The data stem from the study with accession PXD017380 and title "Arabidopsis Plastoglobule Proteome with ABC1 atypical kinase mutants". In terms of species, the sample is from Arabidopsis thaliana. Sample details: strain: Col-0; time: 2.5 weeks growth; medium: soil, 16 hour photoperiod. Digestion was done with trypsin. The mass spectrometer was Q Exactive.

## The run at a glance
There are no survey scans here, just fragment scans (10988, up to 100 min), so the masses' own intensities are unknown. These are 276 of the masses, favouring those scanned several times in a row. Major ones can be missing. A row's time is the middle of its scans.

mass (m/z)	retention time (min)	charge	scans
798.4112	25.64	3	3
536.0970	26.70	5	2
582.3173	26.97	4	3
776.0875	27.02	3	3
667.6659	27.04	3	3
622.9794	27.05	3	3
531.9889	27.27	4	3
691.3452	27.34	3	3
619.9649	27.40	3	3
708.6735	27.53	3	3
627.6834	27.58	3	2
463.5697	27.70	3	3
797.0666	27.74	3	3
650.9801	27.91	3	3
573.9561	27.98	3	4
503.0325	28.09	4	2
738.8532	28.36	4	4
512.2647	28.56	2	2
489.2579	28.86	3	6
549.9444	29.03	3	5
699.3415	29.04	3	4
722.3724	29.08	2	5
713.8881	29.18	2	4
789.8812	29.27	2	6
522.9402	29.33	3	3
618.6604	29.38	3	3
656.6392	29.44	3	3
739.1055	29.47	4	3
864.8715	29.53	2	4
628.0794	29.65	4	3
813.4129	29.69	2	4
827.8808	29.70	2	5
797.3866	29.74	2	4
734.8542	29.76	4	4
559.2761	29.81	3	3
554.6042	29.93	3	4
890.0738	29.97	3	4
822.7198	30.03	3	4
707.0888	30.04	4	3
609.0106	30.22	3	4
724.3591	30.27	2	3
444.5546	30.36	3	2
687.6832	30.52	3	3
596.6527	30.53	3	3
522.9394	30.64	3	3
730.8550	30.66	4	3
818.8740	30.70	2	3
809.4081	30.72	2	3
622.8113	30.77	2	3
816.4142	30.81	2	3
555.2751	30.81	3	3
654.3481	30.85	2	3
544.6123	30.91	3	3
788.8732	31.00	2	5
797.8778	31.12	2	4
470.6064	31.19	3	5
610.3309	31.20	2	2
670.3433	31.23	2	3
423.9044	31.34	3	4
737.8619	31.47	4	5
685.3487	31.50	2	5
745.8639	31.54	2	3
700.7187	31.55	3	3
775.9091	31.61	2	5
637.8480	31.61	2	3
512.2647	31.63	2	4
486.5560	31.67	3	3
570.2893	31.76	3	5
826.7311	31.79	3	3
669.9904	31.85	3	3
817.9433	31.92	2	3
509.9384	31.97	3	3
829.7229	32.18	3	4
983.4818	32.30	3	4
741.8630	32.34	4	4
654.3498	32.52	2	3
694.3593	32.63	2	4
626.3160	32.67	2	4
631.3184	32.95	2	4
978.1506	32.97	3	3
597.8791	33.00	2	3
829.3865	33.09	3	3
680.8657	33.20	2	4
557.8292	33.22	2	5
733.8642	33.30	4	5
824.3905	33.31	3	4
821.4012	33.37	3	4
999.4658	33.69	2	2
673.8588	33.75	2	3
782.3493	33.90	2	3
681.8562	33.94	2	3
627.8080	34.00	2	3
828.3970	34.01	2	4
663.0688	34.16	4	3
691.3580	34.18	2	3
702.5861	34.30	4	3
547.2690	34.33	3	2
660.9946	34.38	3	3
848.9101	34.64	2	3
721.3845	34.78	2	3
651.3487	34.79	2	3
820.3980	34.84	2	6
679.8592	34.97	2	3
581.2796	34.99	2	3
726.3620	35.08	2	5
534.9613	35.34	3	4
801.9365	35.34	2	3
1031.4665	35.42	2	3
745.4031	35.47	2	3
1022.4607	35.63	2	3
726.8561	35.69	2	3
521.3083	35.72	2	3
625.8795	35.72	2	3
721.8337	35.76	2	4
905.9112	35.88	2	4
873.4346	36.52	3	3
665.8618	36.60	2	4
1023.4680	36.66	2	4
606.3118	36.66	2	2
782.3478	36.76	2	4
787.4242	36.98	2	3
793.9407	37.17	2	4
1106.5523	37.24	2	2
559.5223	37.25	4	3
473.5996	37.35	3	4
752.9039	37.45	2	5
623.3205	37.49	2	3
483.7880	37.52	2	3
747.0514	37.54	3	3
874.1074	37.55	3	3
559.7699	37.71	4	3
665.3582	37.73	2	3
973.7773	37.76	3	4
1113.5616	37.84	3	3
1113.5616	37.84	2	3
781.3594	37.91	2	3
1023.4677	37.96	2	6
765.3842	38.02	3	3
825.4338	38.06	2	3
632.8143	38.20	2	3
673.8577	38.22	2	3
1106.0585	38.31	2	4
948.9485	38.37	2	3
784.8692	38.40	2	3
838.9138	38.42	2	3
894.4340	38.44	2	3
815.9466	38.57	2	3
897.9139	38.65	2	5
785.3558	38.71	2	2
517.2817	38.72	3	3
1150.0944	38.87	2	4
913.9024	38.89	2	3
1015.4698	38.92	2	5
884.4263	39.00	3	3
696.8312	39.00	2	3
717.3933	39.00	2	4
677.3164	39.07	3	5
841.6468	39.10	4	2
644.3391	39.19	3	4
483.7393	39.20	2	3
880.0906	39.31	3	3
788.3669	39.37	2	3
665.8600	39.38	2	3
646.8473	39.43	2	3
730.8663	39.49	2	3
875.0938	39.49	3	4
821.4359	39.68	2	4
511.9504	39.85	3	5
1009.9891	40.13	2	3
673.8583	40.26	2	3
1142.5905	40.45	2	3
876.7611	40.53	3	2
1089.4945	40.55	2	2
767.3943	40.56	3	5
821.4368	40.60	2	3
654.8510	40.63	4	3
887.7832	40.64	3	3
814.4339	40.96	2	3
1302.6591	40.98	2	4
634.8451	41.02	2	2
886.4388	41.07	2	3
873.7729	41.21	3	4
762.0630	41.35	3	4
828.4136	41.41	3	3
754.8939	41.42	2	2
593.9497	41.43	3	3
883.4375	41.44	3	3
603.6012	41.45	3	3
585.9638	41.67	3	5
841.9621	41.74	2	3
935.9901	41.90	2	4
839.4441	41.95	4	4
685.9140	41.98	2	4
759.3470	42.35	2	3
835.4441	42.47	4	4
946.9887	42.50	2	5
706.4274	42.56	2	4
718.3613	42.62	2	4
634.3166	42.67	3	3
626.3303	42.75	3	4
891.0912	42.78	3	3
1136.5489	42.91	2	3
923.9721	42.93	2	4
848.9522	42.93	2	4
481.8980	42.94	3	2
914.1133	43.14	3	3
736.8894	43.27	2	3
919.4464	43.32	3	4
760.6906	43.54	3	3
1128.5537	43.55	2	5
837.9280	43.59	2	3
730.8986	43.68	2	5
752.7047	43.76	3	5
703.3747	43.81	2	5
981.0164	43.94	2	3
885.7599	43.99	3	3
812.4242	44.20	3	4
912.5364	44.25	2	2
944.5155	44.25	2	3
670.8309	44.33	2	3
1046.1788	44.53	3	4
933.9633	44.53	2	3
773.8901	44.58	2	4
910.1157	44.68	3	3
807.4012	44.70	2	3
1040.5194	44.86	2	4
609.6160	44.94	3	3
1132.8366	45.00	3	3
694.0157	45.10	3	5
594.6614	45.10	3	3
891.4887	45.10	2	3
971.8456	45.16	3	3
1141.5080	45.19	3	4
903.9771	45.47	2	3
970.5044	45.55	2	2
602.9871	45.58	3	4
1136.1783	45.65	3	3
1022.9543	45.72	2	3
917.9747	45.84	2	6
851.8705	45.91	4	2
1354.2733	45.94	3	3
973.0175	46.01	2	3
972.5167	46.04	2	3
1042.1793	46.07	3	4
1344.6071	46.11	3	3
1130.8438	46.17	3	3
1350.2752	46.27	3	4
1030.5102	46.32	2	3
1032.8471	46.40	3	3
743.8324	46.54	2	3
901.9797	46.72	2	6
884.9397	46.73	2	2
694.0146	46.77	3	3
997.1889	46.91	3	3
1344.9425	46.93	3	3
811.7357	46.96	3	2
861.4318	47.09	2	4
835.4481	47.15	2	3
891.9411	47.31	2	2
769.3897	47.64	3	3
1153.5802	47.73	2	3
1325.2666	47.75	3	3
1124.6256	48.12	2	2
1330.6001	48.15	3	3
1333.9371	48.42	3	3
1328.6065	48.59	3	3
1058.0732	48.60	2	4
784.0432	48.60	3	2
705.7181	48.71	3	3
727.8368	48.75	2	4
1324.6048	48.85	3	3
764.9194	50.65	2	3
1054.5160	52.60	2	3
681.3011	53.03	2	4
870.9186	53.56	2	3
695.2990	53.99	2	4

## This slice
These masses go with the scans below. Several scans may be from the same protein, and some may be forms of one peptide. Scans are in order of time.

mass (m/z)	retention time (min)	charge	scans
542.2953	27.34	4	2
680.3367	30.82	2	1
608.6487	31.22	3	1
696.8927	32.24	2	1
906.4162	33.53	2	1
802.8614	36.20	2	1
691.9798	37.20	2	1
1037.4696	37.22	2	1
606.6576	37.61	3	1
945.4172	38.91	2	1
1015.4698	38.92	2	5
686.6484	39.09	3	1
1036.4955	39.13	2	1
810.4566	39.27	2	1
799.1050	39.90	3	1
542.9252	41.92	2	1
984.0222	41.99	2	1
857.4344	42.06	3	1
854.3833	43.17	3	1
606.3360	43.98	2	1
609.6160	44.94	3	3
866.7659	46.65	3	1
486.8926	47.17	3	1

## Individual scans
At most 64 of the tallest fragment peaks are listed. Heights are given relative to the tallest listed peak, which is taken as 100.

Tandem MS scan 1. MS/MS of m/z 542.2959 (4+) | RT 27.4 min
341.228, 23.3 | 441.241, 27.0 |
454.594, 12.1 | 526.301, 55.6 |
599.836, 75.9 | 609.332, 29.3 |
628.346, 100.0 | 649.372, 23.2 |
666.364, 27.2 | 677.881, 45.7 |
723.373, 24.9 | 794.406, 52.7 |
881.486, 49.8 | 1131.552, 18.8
Assignment: EATDKPVAVGFGISKPEH[+57.0215]VK
ID confidence: 20%
Runners-up: EATDKPVAVGFGISK[+57.0215]PEHVK (prob. 15%)
The peaks do not settle the modification site.
Peaks accounted for, taking the likeliest candidate: y9++ = 526.301 | y10++ = 599.836 | y11++ = 628.346 | y5 = 666.364 | y12++ = 677.881 | b7-H2O = 723.373 | b8-H2O = 794.406 | y7 = 881.486

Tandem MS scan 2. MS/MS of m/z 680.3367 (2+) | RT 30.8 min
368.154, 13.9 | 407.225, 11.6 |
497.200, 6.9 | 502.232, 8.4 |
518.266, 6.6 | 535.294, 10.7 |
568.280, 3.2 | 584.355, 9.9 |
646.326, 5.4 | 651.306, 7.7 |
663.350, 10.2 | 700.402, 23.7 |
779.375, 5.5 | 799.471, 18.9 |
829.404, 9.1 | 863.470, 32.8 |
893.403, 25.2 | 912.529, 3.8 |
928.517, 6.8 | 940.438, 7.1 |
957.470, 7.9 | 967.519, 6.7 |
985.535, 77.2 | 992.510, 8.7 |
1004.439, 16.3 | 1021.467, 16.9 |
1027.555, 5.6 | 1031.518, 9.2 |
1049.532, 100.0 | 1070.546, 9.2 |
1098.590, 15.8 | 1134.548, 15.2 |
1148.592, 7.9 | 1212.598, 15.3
Assignment: FYGEVTQQM[+15.9949]LK
ID confidence: 99%
Peaks accounted for: b3 = 368.154 | y3 = 407.225 | b4 = 497.200 | y4-NH3 = 518.266 | y4 = 535.294 | y5-NH3 = 646.326 | y5 = 663.350 | y6-CH4SO = 700.402 | y7-CH4SO = 799.471 | y7 = 863.470 | y8-CH4SO = 928.517 | y9-CH4SO = 985.535 | y8 = 992.510 | y9-H2O = 1031.518 | y9 = 1049.532 | y10-CH4SO = 1148.592 | y10 = 1212.598
Further peaks fit a co-eluting peptide: MQADNTLPLAQR, charge 2, m/z 679.35; its peaks: y5 = 584.355 | y8 = 912.529 | y9 = 1027.555 | y10 = 1098.590

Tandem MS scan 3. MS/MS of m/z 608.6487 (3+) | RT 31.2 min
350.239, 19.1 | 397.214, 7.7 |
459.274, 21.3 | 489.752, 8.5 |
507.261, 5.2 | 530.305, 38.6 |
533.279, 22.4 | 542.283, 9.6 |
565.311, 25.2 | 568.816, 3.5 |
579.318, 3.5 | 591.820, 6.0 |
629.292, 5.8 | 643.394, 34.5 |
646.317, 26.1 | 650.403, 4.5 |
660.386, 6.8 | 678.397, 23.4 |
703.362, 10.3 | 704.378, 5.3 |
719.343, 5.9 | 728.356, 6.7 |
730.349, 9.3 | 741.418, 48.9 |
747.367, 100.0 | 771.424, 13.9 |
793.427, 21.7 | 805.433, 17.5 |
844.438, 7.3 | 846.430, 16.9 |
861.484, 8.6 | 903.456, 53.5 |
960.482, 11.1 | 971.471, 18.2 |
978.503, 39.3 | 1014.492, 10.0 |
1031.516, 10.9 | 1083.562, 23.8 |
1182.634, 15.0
Assignment: LHVTNLDQGVTNEDIR
ID confidence: 90%
Peaks accounted for: b7++ = 397.214 | b9++ = 489.752 | y9-H2O++ = 507.261 | b5 = 565.311 | y5-NH3 = 629.292 | y5 = 646.317 | a6 = 650.403 | b6-H2O = 660.386 | b6 = 678.397 | y6 = 747.367 | b7 = 793.427 | y7 = 846.430 | y8 = 903.456 | b9-H2O = 960.482 | b9 = 978.503 | y9-NH3 = 1014.492 | y9 = 1031.516

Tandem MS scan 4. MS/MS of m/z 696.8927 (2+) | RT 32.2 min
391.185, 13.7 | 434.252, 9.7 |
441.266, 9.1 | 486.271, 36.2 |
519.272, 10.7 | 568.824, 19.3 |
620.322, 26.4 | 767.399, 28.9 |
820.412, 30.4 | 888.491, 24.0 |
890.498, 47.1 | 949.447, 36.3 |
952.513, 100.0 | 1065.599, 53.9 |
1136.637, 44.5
Assignment: [+42.0106]-TIALGKFTKDEK
ID confidence: 99%
Peaks accounted for: y3 = 391.185 | b4 = 441.266 | y4 = 519.272 | y10++ = 568.824 | y5 = 620.322 | y6 = 767.399 | y8 = 952.513 | y9 = 1065.599 | y10 = 1136.637

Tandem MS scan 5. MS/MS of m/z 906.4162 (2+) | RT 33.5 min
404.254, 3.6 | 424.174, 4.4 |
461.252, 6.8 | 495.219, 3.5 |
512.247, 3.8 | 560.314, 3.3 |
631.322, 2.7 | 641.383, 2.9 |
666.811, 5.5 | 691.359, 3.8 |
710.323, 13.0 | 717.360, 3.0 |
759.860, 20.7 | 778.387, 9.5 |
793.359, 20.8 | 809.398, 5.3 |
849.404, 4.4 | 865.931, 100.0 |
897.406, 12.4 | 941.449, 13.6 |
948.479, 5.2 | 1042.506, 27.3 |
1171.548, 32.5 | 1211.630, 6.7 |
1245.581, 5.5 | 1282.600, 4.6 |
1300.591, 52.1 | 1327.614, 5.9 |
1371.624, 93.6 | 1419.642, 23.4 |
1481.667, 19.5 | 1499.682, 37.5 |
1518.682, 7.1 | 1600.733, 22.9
Assignment: NPTQAEETYSMVTANR
ID confidence: 99%
Peaks accounted for: y4 = 461.252 | b5-NH3 = 495.219 | b5 = 512.247 | y5 = 560.314 | y6 = 691.359 | y7 = 778.387 | y15++ = 849.404 | precursor-H2O++ = 897.406 | y8 = 941.449 | y9 = 1042.506 | y10 = 1171.548 | y11 = 1300.591 | y12 = 1371.624 | y13-H2O = 1481.667 | y13 = 1499.682 | y14 = 1600.733

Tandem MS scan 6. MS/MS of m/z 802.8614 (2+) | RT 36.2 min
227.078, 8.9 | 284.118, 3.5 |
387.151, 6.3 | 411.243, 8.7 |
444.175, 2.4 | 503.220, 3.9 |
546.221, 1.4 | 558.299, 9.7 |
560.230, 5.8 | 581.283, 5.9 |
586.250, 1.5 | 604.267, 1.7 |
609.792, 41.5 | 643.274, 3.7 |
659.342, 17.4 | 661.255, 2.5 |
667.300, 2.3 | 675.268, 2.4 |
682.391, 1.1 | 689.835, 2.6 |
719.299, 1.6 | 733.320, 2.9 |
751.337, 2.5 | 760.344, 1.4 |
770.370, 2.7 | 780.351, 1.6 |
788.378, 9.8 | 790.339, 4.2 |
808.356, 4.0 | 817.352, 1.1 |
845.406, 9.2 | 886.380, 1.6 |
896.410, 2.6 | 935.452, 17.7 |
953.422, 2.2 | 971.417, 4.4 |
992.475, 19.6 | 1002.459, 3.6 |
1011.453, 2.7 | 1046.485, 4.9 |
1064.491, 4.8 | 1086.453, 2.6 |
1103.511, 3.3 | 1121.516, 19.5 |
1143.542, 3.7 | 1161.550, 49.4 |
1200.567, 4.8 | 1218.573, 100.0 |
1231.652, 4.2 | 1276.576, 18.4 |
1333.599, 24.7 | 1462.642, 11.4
Assignment: AAEDPE[+57.0215]FETFYTK
ID confidence: 55%
Runners-up: AAEDPEFE[+57.0215]TFYTK (prob. 5%); AAED[+57.0215]PEFETFYTK (prob. 5%)
The peaks do not settle the modification site.
Peaks accounted for, taking the likeliest candidate: b4 = 387.151 | int DPE[+57.0215]F = 546.221 | y4 = 558.299 | y9++ = 609.792 | y5 = 659.342 | y10++ = 667.300 | y6-H2O = 770.370 | y6 = 788.378 | int PE[+57.0215]FETF = 808.356 | b7 = 817.352 | y7 = 935.452 | y8-H2O = 1103.511 | y8 = 1121.516 | y9-H2O = 1200.567 | y9 = 1218.573 | y10 = 1333.599 | y11 = 1462.642

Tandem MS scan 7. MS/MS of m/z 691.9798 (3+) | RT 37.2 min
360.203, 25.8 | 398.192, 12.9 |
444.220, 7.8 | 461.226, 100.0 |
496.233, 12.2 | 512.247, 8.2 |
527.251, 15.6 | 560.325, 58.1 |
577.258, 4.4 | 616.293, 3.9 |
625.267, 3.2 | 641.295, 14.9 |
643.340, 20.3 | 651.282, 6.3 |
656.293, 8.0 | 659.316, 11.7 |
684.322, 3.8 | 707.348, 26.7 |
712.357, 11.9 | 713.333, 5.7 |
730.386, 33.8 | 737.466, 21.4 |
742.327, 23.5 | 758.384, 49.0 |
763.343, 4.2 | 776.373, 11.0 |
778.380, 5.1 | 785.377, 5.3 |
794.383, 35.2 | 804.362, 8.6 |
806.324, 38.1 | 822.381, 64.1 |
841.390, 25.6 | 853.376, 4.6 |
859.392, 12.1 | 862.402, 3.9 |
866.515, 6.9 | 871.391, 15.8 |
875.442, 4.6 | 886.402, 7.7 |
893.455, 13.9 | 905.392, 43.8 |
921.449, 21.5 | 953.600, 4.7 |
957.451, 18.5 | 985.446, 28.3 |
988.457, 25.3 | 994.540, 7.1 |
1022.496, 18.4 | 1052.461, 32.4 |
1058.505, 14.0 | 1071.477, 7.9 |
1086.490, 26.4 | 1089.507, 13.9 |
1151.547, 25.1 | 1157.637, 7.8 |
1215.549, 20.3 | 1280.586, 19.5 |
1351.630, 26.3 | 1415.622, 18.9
Assignment: AFNPTQAEETYS[+27.9949]M[+15.9949]VTANR
ID confidence: 80%
Runners-up: AFNPTQAEET[+27.9949]YSM[+15.9949]VTANR (prob. 5%)
The peaks do not settle the modification site.
Peaks accounted for, taking the likeliest candidate: y3 = 360.203 | y4-NH3 = 444.220 | int PTQAE = 527.251 | y5 = 560.325 | b6-H2O = 641.295 | int PTQAEE = 656.293 | b6 = 659.316 | y6 = 707.348 | b7-NH3 = 713.333 | y7-CH4SO = 758.384 | y13-H2O++ = 763.343 | y7-H2O = 804.362 | y7 = 822.381 | b8-H2O = 841.390 | b8 = 859.392 | y15++ = 871.391 | y8-CH4SO = 921.449 | y8 = 985.446 | y9-CH4SO = 1022.496 | b10-H2O = 1071.477 | y9 = 1086.490 | y10 = 1215.549 | y11-CH4SO = 1280.586 | y12 = 1415.622

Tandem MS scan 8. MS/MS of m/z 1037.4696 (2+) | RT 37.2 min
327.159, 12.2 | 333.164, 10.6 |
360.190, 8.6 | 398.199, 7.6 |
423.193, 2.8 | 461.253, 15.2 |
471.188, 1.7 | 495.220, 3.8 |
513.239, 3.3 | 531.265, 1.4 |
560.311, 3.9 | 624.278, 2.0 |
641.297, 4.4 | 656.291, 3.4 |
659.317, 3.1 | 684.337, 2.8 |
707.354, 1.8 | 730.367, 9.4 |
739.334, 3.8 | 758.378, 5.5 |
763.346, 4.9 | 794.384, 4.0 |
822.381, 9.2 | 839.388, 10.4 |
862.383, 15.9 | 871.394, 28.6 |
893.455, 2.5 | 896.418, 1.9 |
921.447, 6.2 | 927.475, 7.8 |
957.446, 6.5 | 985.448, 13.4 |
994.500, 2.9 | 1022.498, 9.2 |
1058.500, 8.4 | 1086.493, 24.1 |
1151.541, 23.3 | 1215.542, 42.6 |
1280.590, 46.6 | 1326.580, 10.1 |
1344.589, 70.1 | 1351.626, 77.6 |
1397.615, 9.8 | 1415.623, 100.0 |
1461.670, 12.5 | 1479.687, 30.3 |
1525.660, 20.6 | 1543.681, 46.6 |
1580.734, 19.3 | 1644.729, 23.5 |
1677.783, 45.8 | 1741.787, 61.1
Assignment: AFNPTQAEETYS[+27.9949]M[+15.9949]VTANR
ID confidence: 85%
Peaks accounted for: b3 = 333.164 | y4 = 461.253 | b5 = 531.265 | y5 = 560.311 | int PTQAEE = 656.291 | b6 = 659.317 | y6 = 707.354 | b7 = 730.367 | y13-H2O++ = 763.346 | y7 = 822.381 | y15-H2O++ = 862.383 | y15++ = 871.394 | y8-CH4SO = 921.447 | y8 = 985.448 | y9-CH4SO = 1022.498 | y9 = 1086.493 | y10-CH4SO = 1151.541 | y10 = 1215.542 | y11-CH4SO = 1280.590 | y11-H2O = 1326.580 | y11 = 1344.589 | y12-CH4SO = 1351.626 | y12-H2O = 1397.615 | y12 = 1415.623 | y13-CH4SO = 1479.687 | y13-H2O = 1525.660 | y13 = 1543.681 | y14-CH4SO = 1580.734 | y14 = 1644.729 | y15-CH4SO = 1677.783 | y15 = 1741.787

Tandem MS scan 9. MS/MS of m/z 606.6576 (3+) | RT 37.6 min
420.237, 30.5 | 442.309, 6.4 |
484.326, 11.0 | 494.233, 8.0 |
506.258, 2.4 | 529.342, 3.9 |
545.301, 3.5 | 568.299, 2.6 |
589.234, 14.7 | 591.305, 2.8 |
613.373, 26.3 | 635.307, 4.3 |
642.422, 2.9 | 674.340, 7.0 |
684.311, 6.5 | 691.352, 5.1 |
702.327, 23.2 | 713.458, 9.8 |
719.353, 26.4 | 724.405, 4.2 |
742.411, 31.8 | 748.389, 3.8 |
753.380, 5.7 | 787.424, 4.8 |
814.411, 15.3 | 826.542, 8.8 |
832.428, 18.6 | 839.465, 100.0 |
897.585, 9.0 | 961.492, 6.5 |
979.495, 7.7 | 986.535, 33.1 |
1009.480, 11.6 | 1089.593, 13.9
Assignment: QPHENLIFPEEVLPR
ID confidence: 90%
Peaks accounted for: y7++ = 420.237 | y4 = 484.326 | int PEEVL = 568.299 | b5-NH3 = 589.234 | y5 = 613.373 | a6 = 691.352 | b6-NH3 = 702.327 | b6 = 719.353 | y6-H2O = 724.405 | y6 = 742.411 | b7 = 832.428 | y7 = 839.465 | b8-H2O = 961.492 | b8 = 979.495 | y8 = 986.535

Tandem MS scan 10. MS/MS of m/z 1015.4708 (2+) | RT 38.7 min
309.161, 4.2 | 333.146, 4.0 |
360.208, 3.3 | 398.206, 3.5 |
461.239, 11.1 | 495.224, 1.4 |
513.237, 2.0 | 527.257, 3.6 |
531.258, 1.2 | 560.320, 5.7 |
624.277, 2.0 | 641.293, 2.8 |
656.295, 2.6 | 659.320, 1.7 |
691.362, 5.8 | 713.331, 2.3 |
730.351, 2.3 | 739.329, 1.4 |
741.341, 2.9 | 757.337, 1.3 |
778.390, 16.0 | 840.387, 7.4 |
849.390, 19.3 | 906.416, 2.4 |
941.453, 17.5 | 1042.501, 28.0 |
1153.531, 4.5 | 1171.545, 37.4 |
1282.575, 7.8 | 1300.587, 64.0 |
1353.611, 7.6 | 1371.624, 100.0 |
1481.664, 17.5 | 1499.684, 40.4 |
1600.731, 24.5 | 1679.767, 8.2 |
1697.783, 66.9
Compared with scan 5, the neutral mass is about 218.11 Da heavier. The peaks in common include scan 5's y8, y9, y10, y11, y12, y13, y14 and y15++. Moved by the same mass: that scan's b5 to 730.351 (b7 here).
Assignment: AFNPTQAEETYSMVTANR
ID confidence: 99%
Peaks accounted for: int PTQA = 398.206 | b5 = 531.258 | y5 = 560.320 | int PTQAEE = 656.295 | b6 = 659.320 | y6 = 691.362 | b7-NH3 = 713.331 | b7 = 730.351 | y13-H2O++ = 741.341 | y7 = 778.390 | y15-H2O++ = 840.387 | y15++ = 849.390 | y16++ = 906.416 | y8 = 941.453 | y9 = 1042.501 | y10-H2O = 1153.531 | y10 = 1171.545 | y11-H2O = 1282.575 | y11 = 1300.587 | y12-H2O = 1353.611 | y12 = 1371.624 | y13-H2O = 1481.664 | y13 = 1499.684 | y14 = 1600.731 | y15-H2O = 1679.767 | y15 = 1697.783

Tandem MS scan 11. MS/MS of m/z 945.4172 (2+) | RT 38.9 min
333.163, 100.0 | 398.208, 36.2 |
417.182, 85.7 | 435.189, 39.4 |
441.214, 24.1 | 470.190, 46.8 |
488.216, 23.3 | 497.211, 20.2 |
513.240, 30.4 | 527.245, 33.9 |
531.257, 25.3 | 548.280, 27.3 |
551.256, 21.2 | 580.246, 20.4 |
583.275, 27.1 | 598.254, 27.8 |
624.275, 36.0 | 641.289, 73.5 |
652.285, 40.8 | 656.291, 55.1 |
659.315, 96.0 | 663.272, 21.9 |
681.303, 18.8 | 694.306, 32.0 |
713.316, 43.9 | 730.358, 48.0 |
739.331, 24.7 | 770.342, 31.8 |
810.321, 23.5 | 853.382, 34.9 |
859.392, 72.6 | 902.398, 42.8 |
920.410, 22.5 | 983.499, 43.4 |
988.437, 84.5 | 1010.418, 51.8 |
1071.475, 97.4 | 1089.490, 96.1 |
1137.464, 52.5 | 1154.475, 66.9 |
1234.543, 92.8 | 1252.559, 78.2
Against scan 10, this peptide measures about 140.11 Da lighter. Recurring here: scan 10's b5, b6 and b7. Moved by the same mass: scan 10's y6 to 551.256 (y5 here), y9 to 902.398 (y8 here).
Assignment: AFNPTQAEETYSM[+15.9949]VTAN
ID confidence: 99%
Peaks accounted for: int PTQA = 398.208 | int NPTQ = 441.214 | int YSM[+15.9949]V = 497.211 | b5-H2O = 513.240 | int PTQAE = 527.245 | b5 = 531.257 | y5 = 551.256 | int PTQAEE = 656.291 | b6 = 659.315 | b7-NH3 = 713.316 | b7 = 730.358 | b8 = 859.392 | y8 = 902.398 | b9 = 988.437 | b10-H2O = 1071.475 | b10 = 1089.490 | b11-H2O = 1234.543 | b11 = 1252.559

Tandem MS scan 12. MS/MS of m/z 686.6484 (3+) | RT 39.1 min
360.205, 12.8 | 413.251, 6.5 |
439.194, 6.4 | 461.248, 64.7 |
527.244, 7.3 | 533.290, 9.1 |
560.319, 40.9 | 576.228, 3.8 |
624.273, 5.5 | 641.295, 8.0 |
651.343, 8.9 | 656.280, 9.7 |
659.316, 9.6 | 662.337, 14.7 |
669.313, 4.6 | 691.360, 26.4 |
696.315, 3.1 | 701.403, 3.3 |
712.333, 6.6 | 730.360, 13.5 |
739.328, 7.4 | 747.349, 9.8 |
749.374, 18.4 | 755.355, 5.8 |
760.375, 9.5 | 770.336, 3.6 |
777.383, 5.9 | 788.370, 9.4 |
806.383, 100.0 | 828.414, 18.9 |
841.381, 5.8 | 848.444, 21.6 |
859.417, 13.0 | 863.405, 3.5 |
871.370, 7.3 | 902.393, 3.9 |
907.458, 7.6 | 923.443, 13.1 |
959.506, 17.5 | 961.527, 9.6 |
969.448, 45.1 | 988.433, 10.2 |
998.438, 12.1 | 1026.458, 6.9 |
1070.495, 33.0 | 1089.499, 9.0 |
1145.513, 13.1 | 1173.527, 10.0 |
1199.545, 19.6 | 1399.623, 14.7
Against scan 8, the neutral mass is about 16.00 Da lighter. Shared peaks include scan 8's b6, b7, y4 and y5. Moved by the same mass: scan 8's y6 to 691.360, y7 to 806.383, y8 to 969.448, y9 to 1070.495, y10 to 1199.545.
Assignment: AFNPTQAEETYS[+27.9949]MVTANR
ID confidence: 90%
Peaks accounted for: y3 = 360.205 | y4 = 461.248 | y9-NH3++ = 527.244 | y5 = 560.319 | b6-H2O = 641.295 | y11-NH3++ = 656.280 | b6 = 659.316 | y6 = 691.360 | b7-H2O = 712.333 | b7 = 730.360 | y7-H2O = 788.370 | y7 = 806.383 | b8-H2O = 841.381 | y15++ = 863.405 | y8 = 969.448 | b9 = 988.433 | y9 = 1070.495 | b10 = 1089.499 | y10 = 1199.545 | y12 = 1399.623

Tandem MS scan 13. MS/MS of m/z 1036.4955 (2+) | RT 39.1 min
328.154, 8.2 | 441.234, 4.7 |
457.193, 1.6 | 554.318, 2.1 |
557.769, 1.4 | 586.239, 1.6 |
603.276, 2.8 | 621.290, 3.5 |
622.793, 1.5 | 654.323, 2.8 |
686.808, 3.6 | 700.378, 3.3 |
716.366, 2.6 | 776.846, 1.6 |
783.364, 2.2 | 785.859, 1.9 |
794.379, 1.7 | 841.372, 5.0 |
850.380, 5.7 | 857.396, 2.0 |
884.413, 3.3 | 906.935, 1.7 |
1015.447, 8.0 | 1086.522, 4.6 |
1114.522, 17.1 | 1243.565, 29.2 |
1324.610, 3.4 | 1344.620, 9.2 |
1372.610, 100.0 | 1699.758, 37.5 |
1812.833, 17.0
Assignment: VDRPADETMVEEPTEIIGA
ID confidence: 99%
Peaks accounted for: int EPT = 328.154 | int PTEI = 441.234 | int EEPT = 457.193 | int PTEII = 554.318 | b10++ = 557.769 | b6 = 654.323 | b12++ = 686.808 | b14-H2O++ = 776.846 | b7 = 783.364 | b14++ = 785.859 | b15-H2O++ = 841.372 | b15++ = 850.380 | b8 = 884.413 | b9 = 1015.447 | a10 = 1086.522 | b10 = 1114.522 | b11 = 1243.565 | a12 = 1344.620 | b12 = 1372.610 | b15 = 1699.758 | b16 = 1812.833

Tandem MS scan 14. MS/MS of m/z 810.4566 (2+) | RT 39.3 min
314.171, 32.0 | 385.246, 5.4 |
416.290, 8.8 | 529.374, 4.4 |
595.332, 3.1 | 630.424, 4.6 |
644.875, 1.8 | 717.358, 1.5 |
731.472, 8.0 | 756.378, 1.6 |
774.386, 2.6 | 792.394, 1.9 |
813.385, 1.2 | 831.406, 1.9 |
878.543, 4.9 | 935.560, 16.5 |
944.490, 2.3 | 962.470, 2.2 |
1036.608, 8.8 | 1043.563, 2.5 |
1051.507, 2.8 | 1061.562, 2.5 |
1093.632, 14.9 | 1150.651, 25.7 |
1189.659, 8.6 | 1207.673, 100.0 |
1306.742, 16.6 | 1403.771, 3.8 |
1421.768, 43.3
Assignment: VVDVGGGTGFTTLGIVK
ID confidence: 99%
Peaks accounted for: b3 = 314.171 | int TLGI = 385.246 | y4 = 416.290 | y5 = 529.374 | y13-H2O++ = 595.332 | y6 = 630.424 | y14-H2O++ = 644.875 | y7 = 731.472 | y8 = 878.543 | y9 = 935.560 | y10 = 1036.608 | y11 = 1093.632 | y12 = 1150.651 | y13-H2O = 1189.659 | y13 = 1207.673 | y14 = 1306.742 | y15-H2O = 1403.771 | y15 = 1421.768

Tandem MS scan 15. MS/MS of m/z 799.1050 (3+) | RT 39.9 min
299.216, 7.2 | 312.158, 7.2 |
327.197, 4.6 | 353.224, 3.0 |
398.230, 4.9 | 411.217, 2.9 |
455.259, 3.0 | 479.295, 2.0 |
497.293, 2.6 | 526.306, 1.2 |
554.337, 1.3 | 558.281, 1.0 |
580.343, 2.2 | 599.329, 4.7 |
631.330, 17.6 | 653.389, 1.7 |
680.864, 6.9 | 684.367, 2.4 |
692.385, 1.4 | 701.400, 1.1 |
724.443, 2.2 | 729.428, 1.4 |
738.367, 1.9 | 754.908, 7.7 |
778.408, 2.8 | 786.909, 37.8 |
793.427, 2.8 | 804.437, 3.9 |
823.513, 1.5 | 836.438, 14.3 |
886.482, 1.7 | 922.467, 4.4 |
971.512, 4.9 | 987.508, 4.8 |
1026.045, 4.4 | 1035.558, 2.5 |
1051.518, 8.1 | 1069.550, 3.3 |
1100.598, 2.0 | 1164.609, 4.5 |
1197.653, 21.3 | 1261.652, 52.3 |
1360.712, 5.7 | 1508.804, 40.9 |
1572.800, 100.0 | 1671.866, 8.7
Assignment: AVGVQGLVVPDVPLEETEM[+15.9949]LRK
ID confidence: 99%
Peaks accounted for: int VPD = 312.158 | b4 = 327.197 | b5 = 455.259 | y10-CH4SO++ = 599.329 | y10++ = 631.330 | y11++ = 680.864 | y5 = 692.385 | b8 = 724.443 | y6-CH4SO = 729.428 | y12++ = 738.367 | y13-CH4SO++ = 754.908 | y13++ = 786.909 | y6 = 793.427 | y14-CH4SO++ = 804.437 | b9 = 823.513 | y14++ = 836.438 | y7 = 922.467 | y18-H2O++ = 1026.045 | y8 = 1051.518 | y9-CH4SO = 1100.598 | y9 = 1164.609 | y10-CH4SO = 1197.653 | y10 = 1261.652 | y11 = 1360.712 | y13-CH4SO = 1508.804 | y13 = 1572.800 | y14 = 1671.866

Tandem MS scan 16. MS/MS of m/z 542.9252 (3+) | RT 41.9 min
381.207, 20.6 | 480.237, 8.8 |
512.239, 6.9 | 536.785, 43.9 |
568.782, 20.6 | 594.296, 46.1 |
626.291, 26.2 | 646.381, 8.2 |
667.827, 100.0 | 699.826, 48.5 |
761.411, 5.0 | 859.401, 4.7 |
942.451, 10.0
Assignment: DLFDIM[+15.9949]DDW[+15.9949]LRR
ID confidence: 70%
Peaks accounted for: y5++ = 381.207 | y7-CH4SO++ = 480.237 | y7++ = 512.239 | y8-CH4SO++ = 536.785 | y8++ = 568.782 | y9-CH4SO++ = 594.296 | y9++ = 626.291 | y4 = 646.381 | y10-CH4SO++ = 667.827 | y10++ = 699.826 | y5 = 761.411 | y6-NH3 = 859.401

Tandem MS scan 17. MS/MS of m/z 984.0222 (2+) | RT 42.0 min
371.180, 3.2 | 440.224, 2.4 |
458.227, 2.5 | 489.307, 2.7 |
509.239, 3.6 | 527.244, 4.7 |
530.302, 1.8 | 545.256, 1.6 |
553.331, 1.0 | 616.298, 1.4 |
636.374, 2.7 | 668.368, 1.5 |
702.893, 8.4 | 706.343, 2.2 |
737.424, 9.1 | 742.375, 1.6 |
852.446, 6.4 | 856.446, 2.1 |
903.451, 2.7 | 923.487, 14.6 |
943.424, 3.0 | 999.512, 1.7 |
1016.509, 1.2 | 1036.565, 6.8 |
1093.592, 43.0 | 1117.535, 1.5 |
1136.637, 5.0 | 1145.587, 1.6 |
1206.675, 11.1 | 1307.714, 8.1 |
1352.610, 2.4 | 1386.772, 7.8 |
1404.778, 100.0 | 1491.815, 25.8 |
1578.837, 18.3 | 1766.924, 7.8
Assignment: SLSTSSPTLGLADTFTQLK
ID confidence: 99%
Peaks accounted for: b5-H2O = 458.227 | y4 = 489.307 | b6-H2O = 545.256 | y5 = 636.374 | y13++ = 702.893 | y6 = 737.424 | y7 = 852.446 | b9-H2O = 856.446 | y8 = 923.487 | y9 = 1036.565 | y10 = 1093.592 | y11 = 1206.675 | y12 = 1307.714 | y13-H2O = 1386.772 | y13 = 1404.778 | y14 = 1491.815 | y15 = 1578.837 | y17 = 1766.924

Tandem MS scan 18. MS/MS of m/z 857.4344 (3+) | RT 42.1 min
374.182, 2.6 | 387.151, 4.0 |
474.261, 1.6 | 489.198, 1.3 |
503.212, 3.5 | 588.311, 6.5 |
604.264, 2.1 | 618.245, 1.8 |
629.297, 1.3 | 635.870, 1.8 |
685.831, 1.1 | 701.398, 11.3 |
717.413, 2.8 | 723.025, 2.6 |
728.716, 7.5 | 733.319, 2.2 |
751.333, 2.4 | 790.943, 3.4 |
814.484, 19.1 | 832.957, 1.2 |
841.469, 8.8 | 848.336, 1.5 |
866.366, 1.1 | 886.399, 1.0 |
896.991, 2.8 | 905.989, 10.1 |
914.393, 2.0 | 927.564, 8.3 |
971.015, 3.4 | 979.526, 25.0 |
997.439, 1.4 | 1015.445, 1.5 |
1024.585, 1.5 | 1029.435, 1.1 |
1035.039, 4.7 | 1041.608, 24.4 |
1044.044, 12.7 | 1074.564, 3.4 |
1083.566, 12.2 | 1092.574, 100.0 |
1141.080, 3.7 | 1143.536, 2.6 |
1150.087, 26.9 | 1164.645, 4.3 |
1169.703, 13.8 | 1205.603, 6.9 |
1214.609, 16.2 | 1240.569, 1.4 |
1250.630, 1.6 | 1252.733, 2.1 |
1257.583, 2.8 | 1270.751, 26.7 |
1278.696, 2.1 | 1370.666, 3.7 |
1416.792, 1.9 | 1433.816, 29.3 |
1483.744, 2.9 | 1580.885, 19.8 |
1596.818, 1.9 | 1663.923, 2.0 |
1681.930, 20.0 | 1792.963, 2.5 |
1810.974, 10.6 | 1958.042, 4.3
Assignment: AAEDPEFETFYTKNILLNEGIR
ID confidence: 99%
Peaks accounted for: b4 = 387.151 | int DPEF = 489.198 | int PEFE = 503.212 | y5 = 588.311 | int PEFET = 604.264 | y6 = 701.398 | y12++ = 717.413 | int PEFETF = 751.333 | y13++ = 790.943 | y7 = 814.484 | y14-NH3++ = 832.957 | y14++ = 841.469 | y15-H2O++ = 896.991 | y15++ = 905.989 | y8 = 927.564 | y16-NH3++ = 971.015 | y16++ = 979.526 | y9-NH3 = 1024.585 | y17-H2O++ = 1035.039 | y9 = 1041.608 | y17++ = 1044.044 | y18-H2O++ = 1083.566 | y18++ = 1092.574 | y19-H2O++ = 1141.080 | y19++ = 1150.087 | y10 = 1169.703 | y20-H2O++ = 1205.603 | y20++ = 1214.609 | y11-H2O = 1252.733 | y11 = 1270.751 | y12-NH3 = 1416.792 | y12 = 1433.816 | y13 = 1580.885 | y14-H2O = 1663.923 | y14 = 1681.930 | y15-H2O = 1792.963 | y15 = 1810.974 | y16 = 1958.042

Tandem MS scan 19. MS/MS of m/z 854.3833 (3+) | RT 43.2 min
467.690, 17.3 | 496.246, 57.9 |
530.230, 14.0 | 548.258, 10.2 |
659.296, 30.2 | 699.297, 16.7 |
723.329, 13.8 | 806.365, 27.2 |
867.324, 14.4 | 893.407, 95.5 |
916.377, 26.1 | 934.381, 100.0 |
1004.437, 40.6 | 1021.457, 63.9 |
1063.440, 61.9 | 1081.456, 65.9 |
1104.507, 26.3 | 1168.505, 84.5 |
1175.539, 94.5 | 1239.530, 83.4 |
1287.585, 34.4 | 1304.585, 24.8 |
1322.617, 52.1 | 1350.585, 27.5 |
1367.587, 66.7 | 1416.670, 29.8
Assignment: TIGEM[+15.9949]EQEFLQAM[+15.9949]QSFYYEGK
ID confidence: 99%
Peaks accounted for: y4 = 496.246 | b5-H2O = 530.230 | y5 = 659.296 | y6 = 806.365 | y7 = 893.407 | b8-H2O = 916.377 | b8 = 934.381 | y8-NH3 = 1004.437 | y8 = 1021.457 | b9-H2O = 1063.440 | b9 = 1081.456 | y9 = 1168.505 | y10-CH4SO = 1175.539 | y10 = 1239.530 | b11-H2O = 1304.585 | b11 = 1322.617 | y11-NH3 = 1350.585 | y11 = 1367.587 | y12-CH4SO = 1416.670

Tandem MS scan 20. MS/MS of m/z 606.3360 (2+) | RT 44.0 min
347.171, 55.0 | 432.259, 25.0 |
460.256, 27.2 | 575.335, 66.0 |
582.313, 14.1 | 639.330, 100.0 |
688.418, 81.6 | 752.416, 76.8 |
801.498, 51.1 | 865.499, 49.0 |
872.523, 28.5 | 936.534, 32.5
Assignment: GAFALIGFM[+15.9949]LR
ID confidence: 99%
Peaks accounted for: b4 = 347.171 | a5 = 432.259 | b5 = 460.256 | y5-CH4SO = 575.335 | y4 = 582.313 | y5 = 639.330 | y6-CH4SO = 688.418 | y6 = 752.416 | y7-CH4SO = 801.498 | y7 = 865.499 | y8 = 936.534

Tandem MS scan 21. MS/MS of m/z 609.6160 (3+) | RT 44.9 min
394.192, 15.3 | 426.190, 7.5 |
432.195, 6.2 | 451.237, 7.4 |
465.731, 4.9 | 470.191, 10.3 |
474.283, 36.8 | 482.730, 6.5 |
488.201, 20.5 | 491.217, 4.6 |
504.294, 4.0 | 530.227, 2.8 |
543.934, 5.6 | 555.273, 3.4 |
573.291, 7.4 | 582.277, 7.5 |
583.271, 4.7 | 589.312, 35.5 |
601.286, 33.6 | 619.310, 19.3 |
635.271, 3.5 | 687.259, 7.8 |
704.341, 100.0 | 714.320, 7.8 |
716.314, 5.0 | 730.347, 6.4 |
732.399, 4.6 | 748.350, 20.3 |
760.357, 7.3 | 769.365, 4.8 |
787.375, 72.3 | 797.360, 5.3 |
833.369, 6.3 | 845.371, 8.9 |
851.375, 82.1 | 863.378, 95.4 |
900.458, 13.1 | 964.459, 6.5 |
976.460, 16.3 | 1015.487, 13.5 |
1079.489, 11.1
Assignment: DEKDLFDIM[+15.9949]DDWLR
ID confidence: 99%
Peaks accounted for: y6-CH4SO++ = 394.192 | y6++ = 426.190 | b7++ = 432.195 | b4-H2O = 470.191 | y3 = 474.283 | y7++ = 482.730 | b4 = 488.201 | int DLFD = 491.217 | int DDWL = 530.227 | a5 = 573.291 | b5-H2O = 583.271 | y4 = 589.312 | b5 = 601.286 | y5 = 704.341 | b6-H2O = 730.347 | b6 = 748.350 | y6-CH4SO = 787.375 | y6-H2O = 833.369 | b7-H2O = 845.371 | y6 = 851.375 | b7 = 863.378 | y7-CH4SO = 900.458 | y7 = 964.459 | b8 = 976.460 | y8-CH4SO = 1015.487 | y8 = 1079.489

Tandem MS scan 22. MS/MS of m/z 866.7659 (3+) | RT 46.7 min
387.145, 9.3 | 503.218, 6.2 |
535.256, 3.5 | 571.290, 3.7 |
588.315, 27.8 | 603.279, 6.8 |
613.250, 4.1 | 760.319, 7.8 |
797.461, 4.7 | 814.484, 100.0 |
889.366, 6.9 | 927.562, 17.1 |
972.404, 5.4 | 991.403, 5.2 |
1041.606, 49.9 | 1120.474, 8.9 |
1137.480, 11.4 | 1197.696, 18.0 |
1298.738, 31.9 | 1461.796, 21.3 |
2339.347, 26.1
Relative to scan 18, the neutral mass is about 27.99 Da heavier. The peaks in common include that scan's b4, y5, y7, y8 and y9. Shifted by that mass: that scan's y10 to 1197.696, y11 to 1298.738, y12 to 1461.796.
Assignment: AAEDPEFETFYTK[+27.9949]NILLNEGIR
ID confidence: 90%
Peaks accounted for: b4 = 387.145 | int PEFE = 503.218 | int YTK[+27.9949]N = 535.256 | y5-NH3 = 571.290 | y5 = 588.315 | b6 = 613.250 | b7 = 760.319 | y7-NH3 = 797.461 | y7 = 814.484 | b8 = 889.366 | y8 = 927.562 | b9-H2O = 972.404 | y9 = 1041.606 | b10 = 1137.480 | y10 = 1197.696 | y11 = 1298.738 | y12 = 1461.796

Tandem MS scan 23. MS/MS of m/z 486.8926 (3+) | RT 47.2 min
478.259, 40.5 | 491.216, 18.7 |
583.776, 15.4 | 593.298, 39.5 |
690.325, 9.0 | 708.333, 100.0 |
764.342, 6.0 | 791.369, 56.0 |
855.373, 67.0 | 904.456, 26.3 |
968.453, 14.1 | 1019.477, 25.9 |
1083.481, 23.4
Assignment: DLFDIM[+15.9949]DDW[+3.9949]LR
ID confidence: 85%
Peaks accounted for: b4 = 491.216 | y5-H2O = 690.325 | y5 = 708.333 | y6-CH4SO = 791.369 | y6 = 855.373 | y7-CH4SO = 904.456 | y7 = 968.453 | y8-CH4SO = 1019.477 | y8 = 1083.481

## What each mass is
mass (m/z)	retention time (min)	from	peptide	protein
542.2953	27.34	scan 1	EATDKPVAVGFGISKPEH[+57.0215]VK (only a guess)	TSA1, if the peptide is right
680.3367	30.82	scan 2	FYGEVTQQM[+15.9949]LK	At1g32060
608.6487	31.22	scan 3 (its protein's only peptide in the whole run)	LHVTNLDQGVTNEDIR	ALY4 (rests on one peptide)
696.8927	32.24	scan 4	[+42.0106]-TIALGKFTKDEK	psbD
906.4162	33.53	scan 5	NPTQAEETYSMVTANR	psbD
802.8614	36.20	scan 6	AAEDPE[+57.0215]FETFYTK (uncertain)	psbD, if the peptide is right
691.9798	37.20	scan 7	AFNPTQAEETYS[+27.9949]M[+15.9949]VTANR (site uncertain)	psbD
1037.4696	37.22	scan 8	AFNPTQAEETYS[+27.9949]M[+15.9949]VTANR	psbD
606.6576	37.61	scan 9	QPHENLIFPEEVLPR	psbD
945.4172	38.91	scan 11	AFNPTQAEETYSM[+15.9949]VTAN	psbD
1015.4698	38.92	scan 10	AFNPTQAEETYSMVTANR	psbD
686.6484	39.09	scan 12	AFNPTQAEETYS[+27.9949]MVTANR	psbD
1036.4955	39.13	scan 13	VDRPADETMVEEPTEIIGA	RPS3AB
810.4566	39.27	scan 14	VVDVGGGTGFTTLGIVK	VTE3
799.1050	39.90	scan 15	AVGVQGLVVPDVPLEETEM[+15.9949]LRK	TSA1
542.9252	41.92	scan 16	DLFDIM[+15.9949]DDW[+15.9949]LRR (uncertain)	psbD, if the peptide is right
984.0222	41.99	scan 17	SLSTSSPTLGLADTFTQLK	TSA1
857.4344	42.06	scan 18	AAEDPEFETFYTKNILLNEGIR	psbD
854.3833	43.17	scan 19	TIGEM[+15.9949]EQEFLQAM[+15.9949]QSFYYEGK	PGRL1B
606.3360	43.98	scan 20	GAFALIGFM[+15.9949]LR	psbD
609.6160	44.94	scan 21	DEKDLFDIM[+15.9949]DDWLR	psbD
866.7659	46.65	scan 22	AAEDPEFETFYTK[+27.9949]NILLNEGIR	psbD
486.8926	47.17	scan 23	DLFDIM[+15.9949]DDW[+3.9949]LR	psbD

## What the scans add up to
- Scans 4, 5, 7, 8, 9, 10, 11, 12, 18, 20, 21, 22 and 23: 9 peptides of Photosystem II D2 protein (psbD, P56761). These scans cover residues 2-24, 119-129, 235-252, 306-327 and 335-349 of its 353 residues. Scans 6 and 16 may belong here too.
- Scans 15 and 17: 2 peptides of Tryptophan synthase alpha chain, chloroplastic (TSA1, Q42529). These scans cover residues 41-59 and 166-187 of its 312 residues. Scan 1 may belong here too.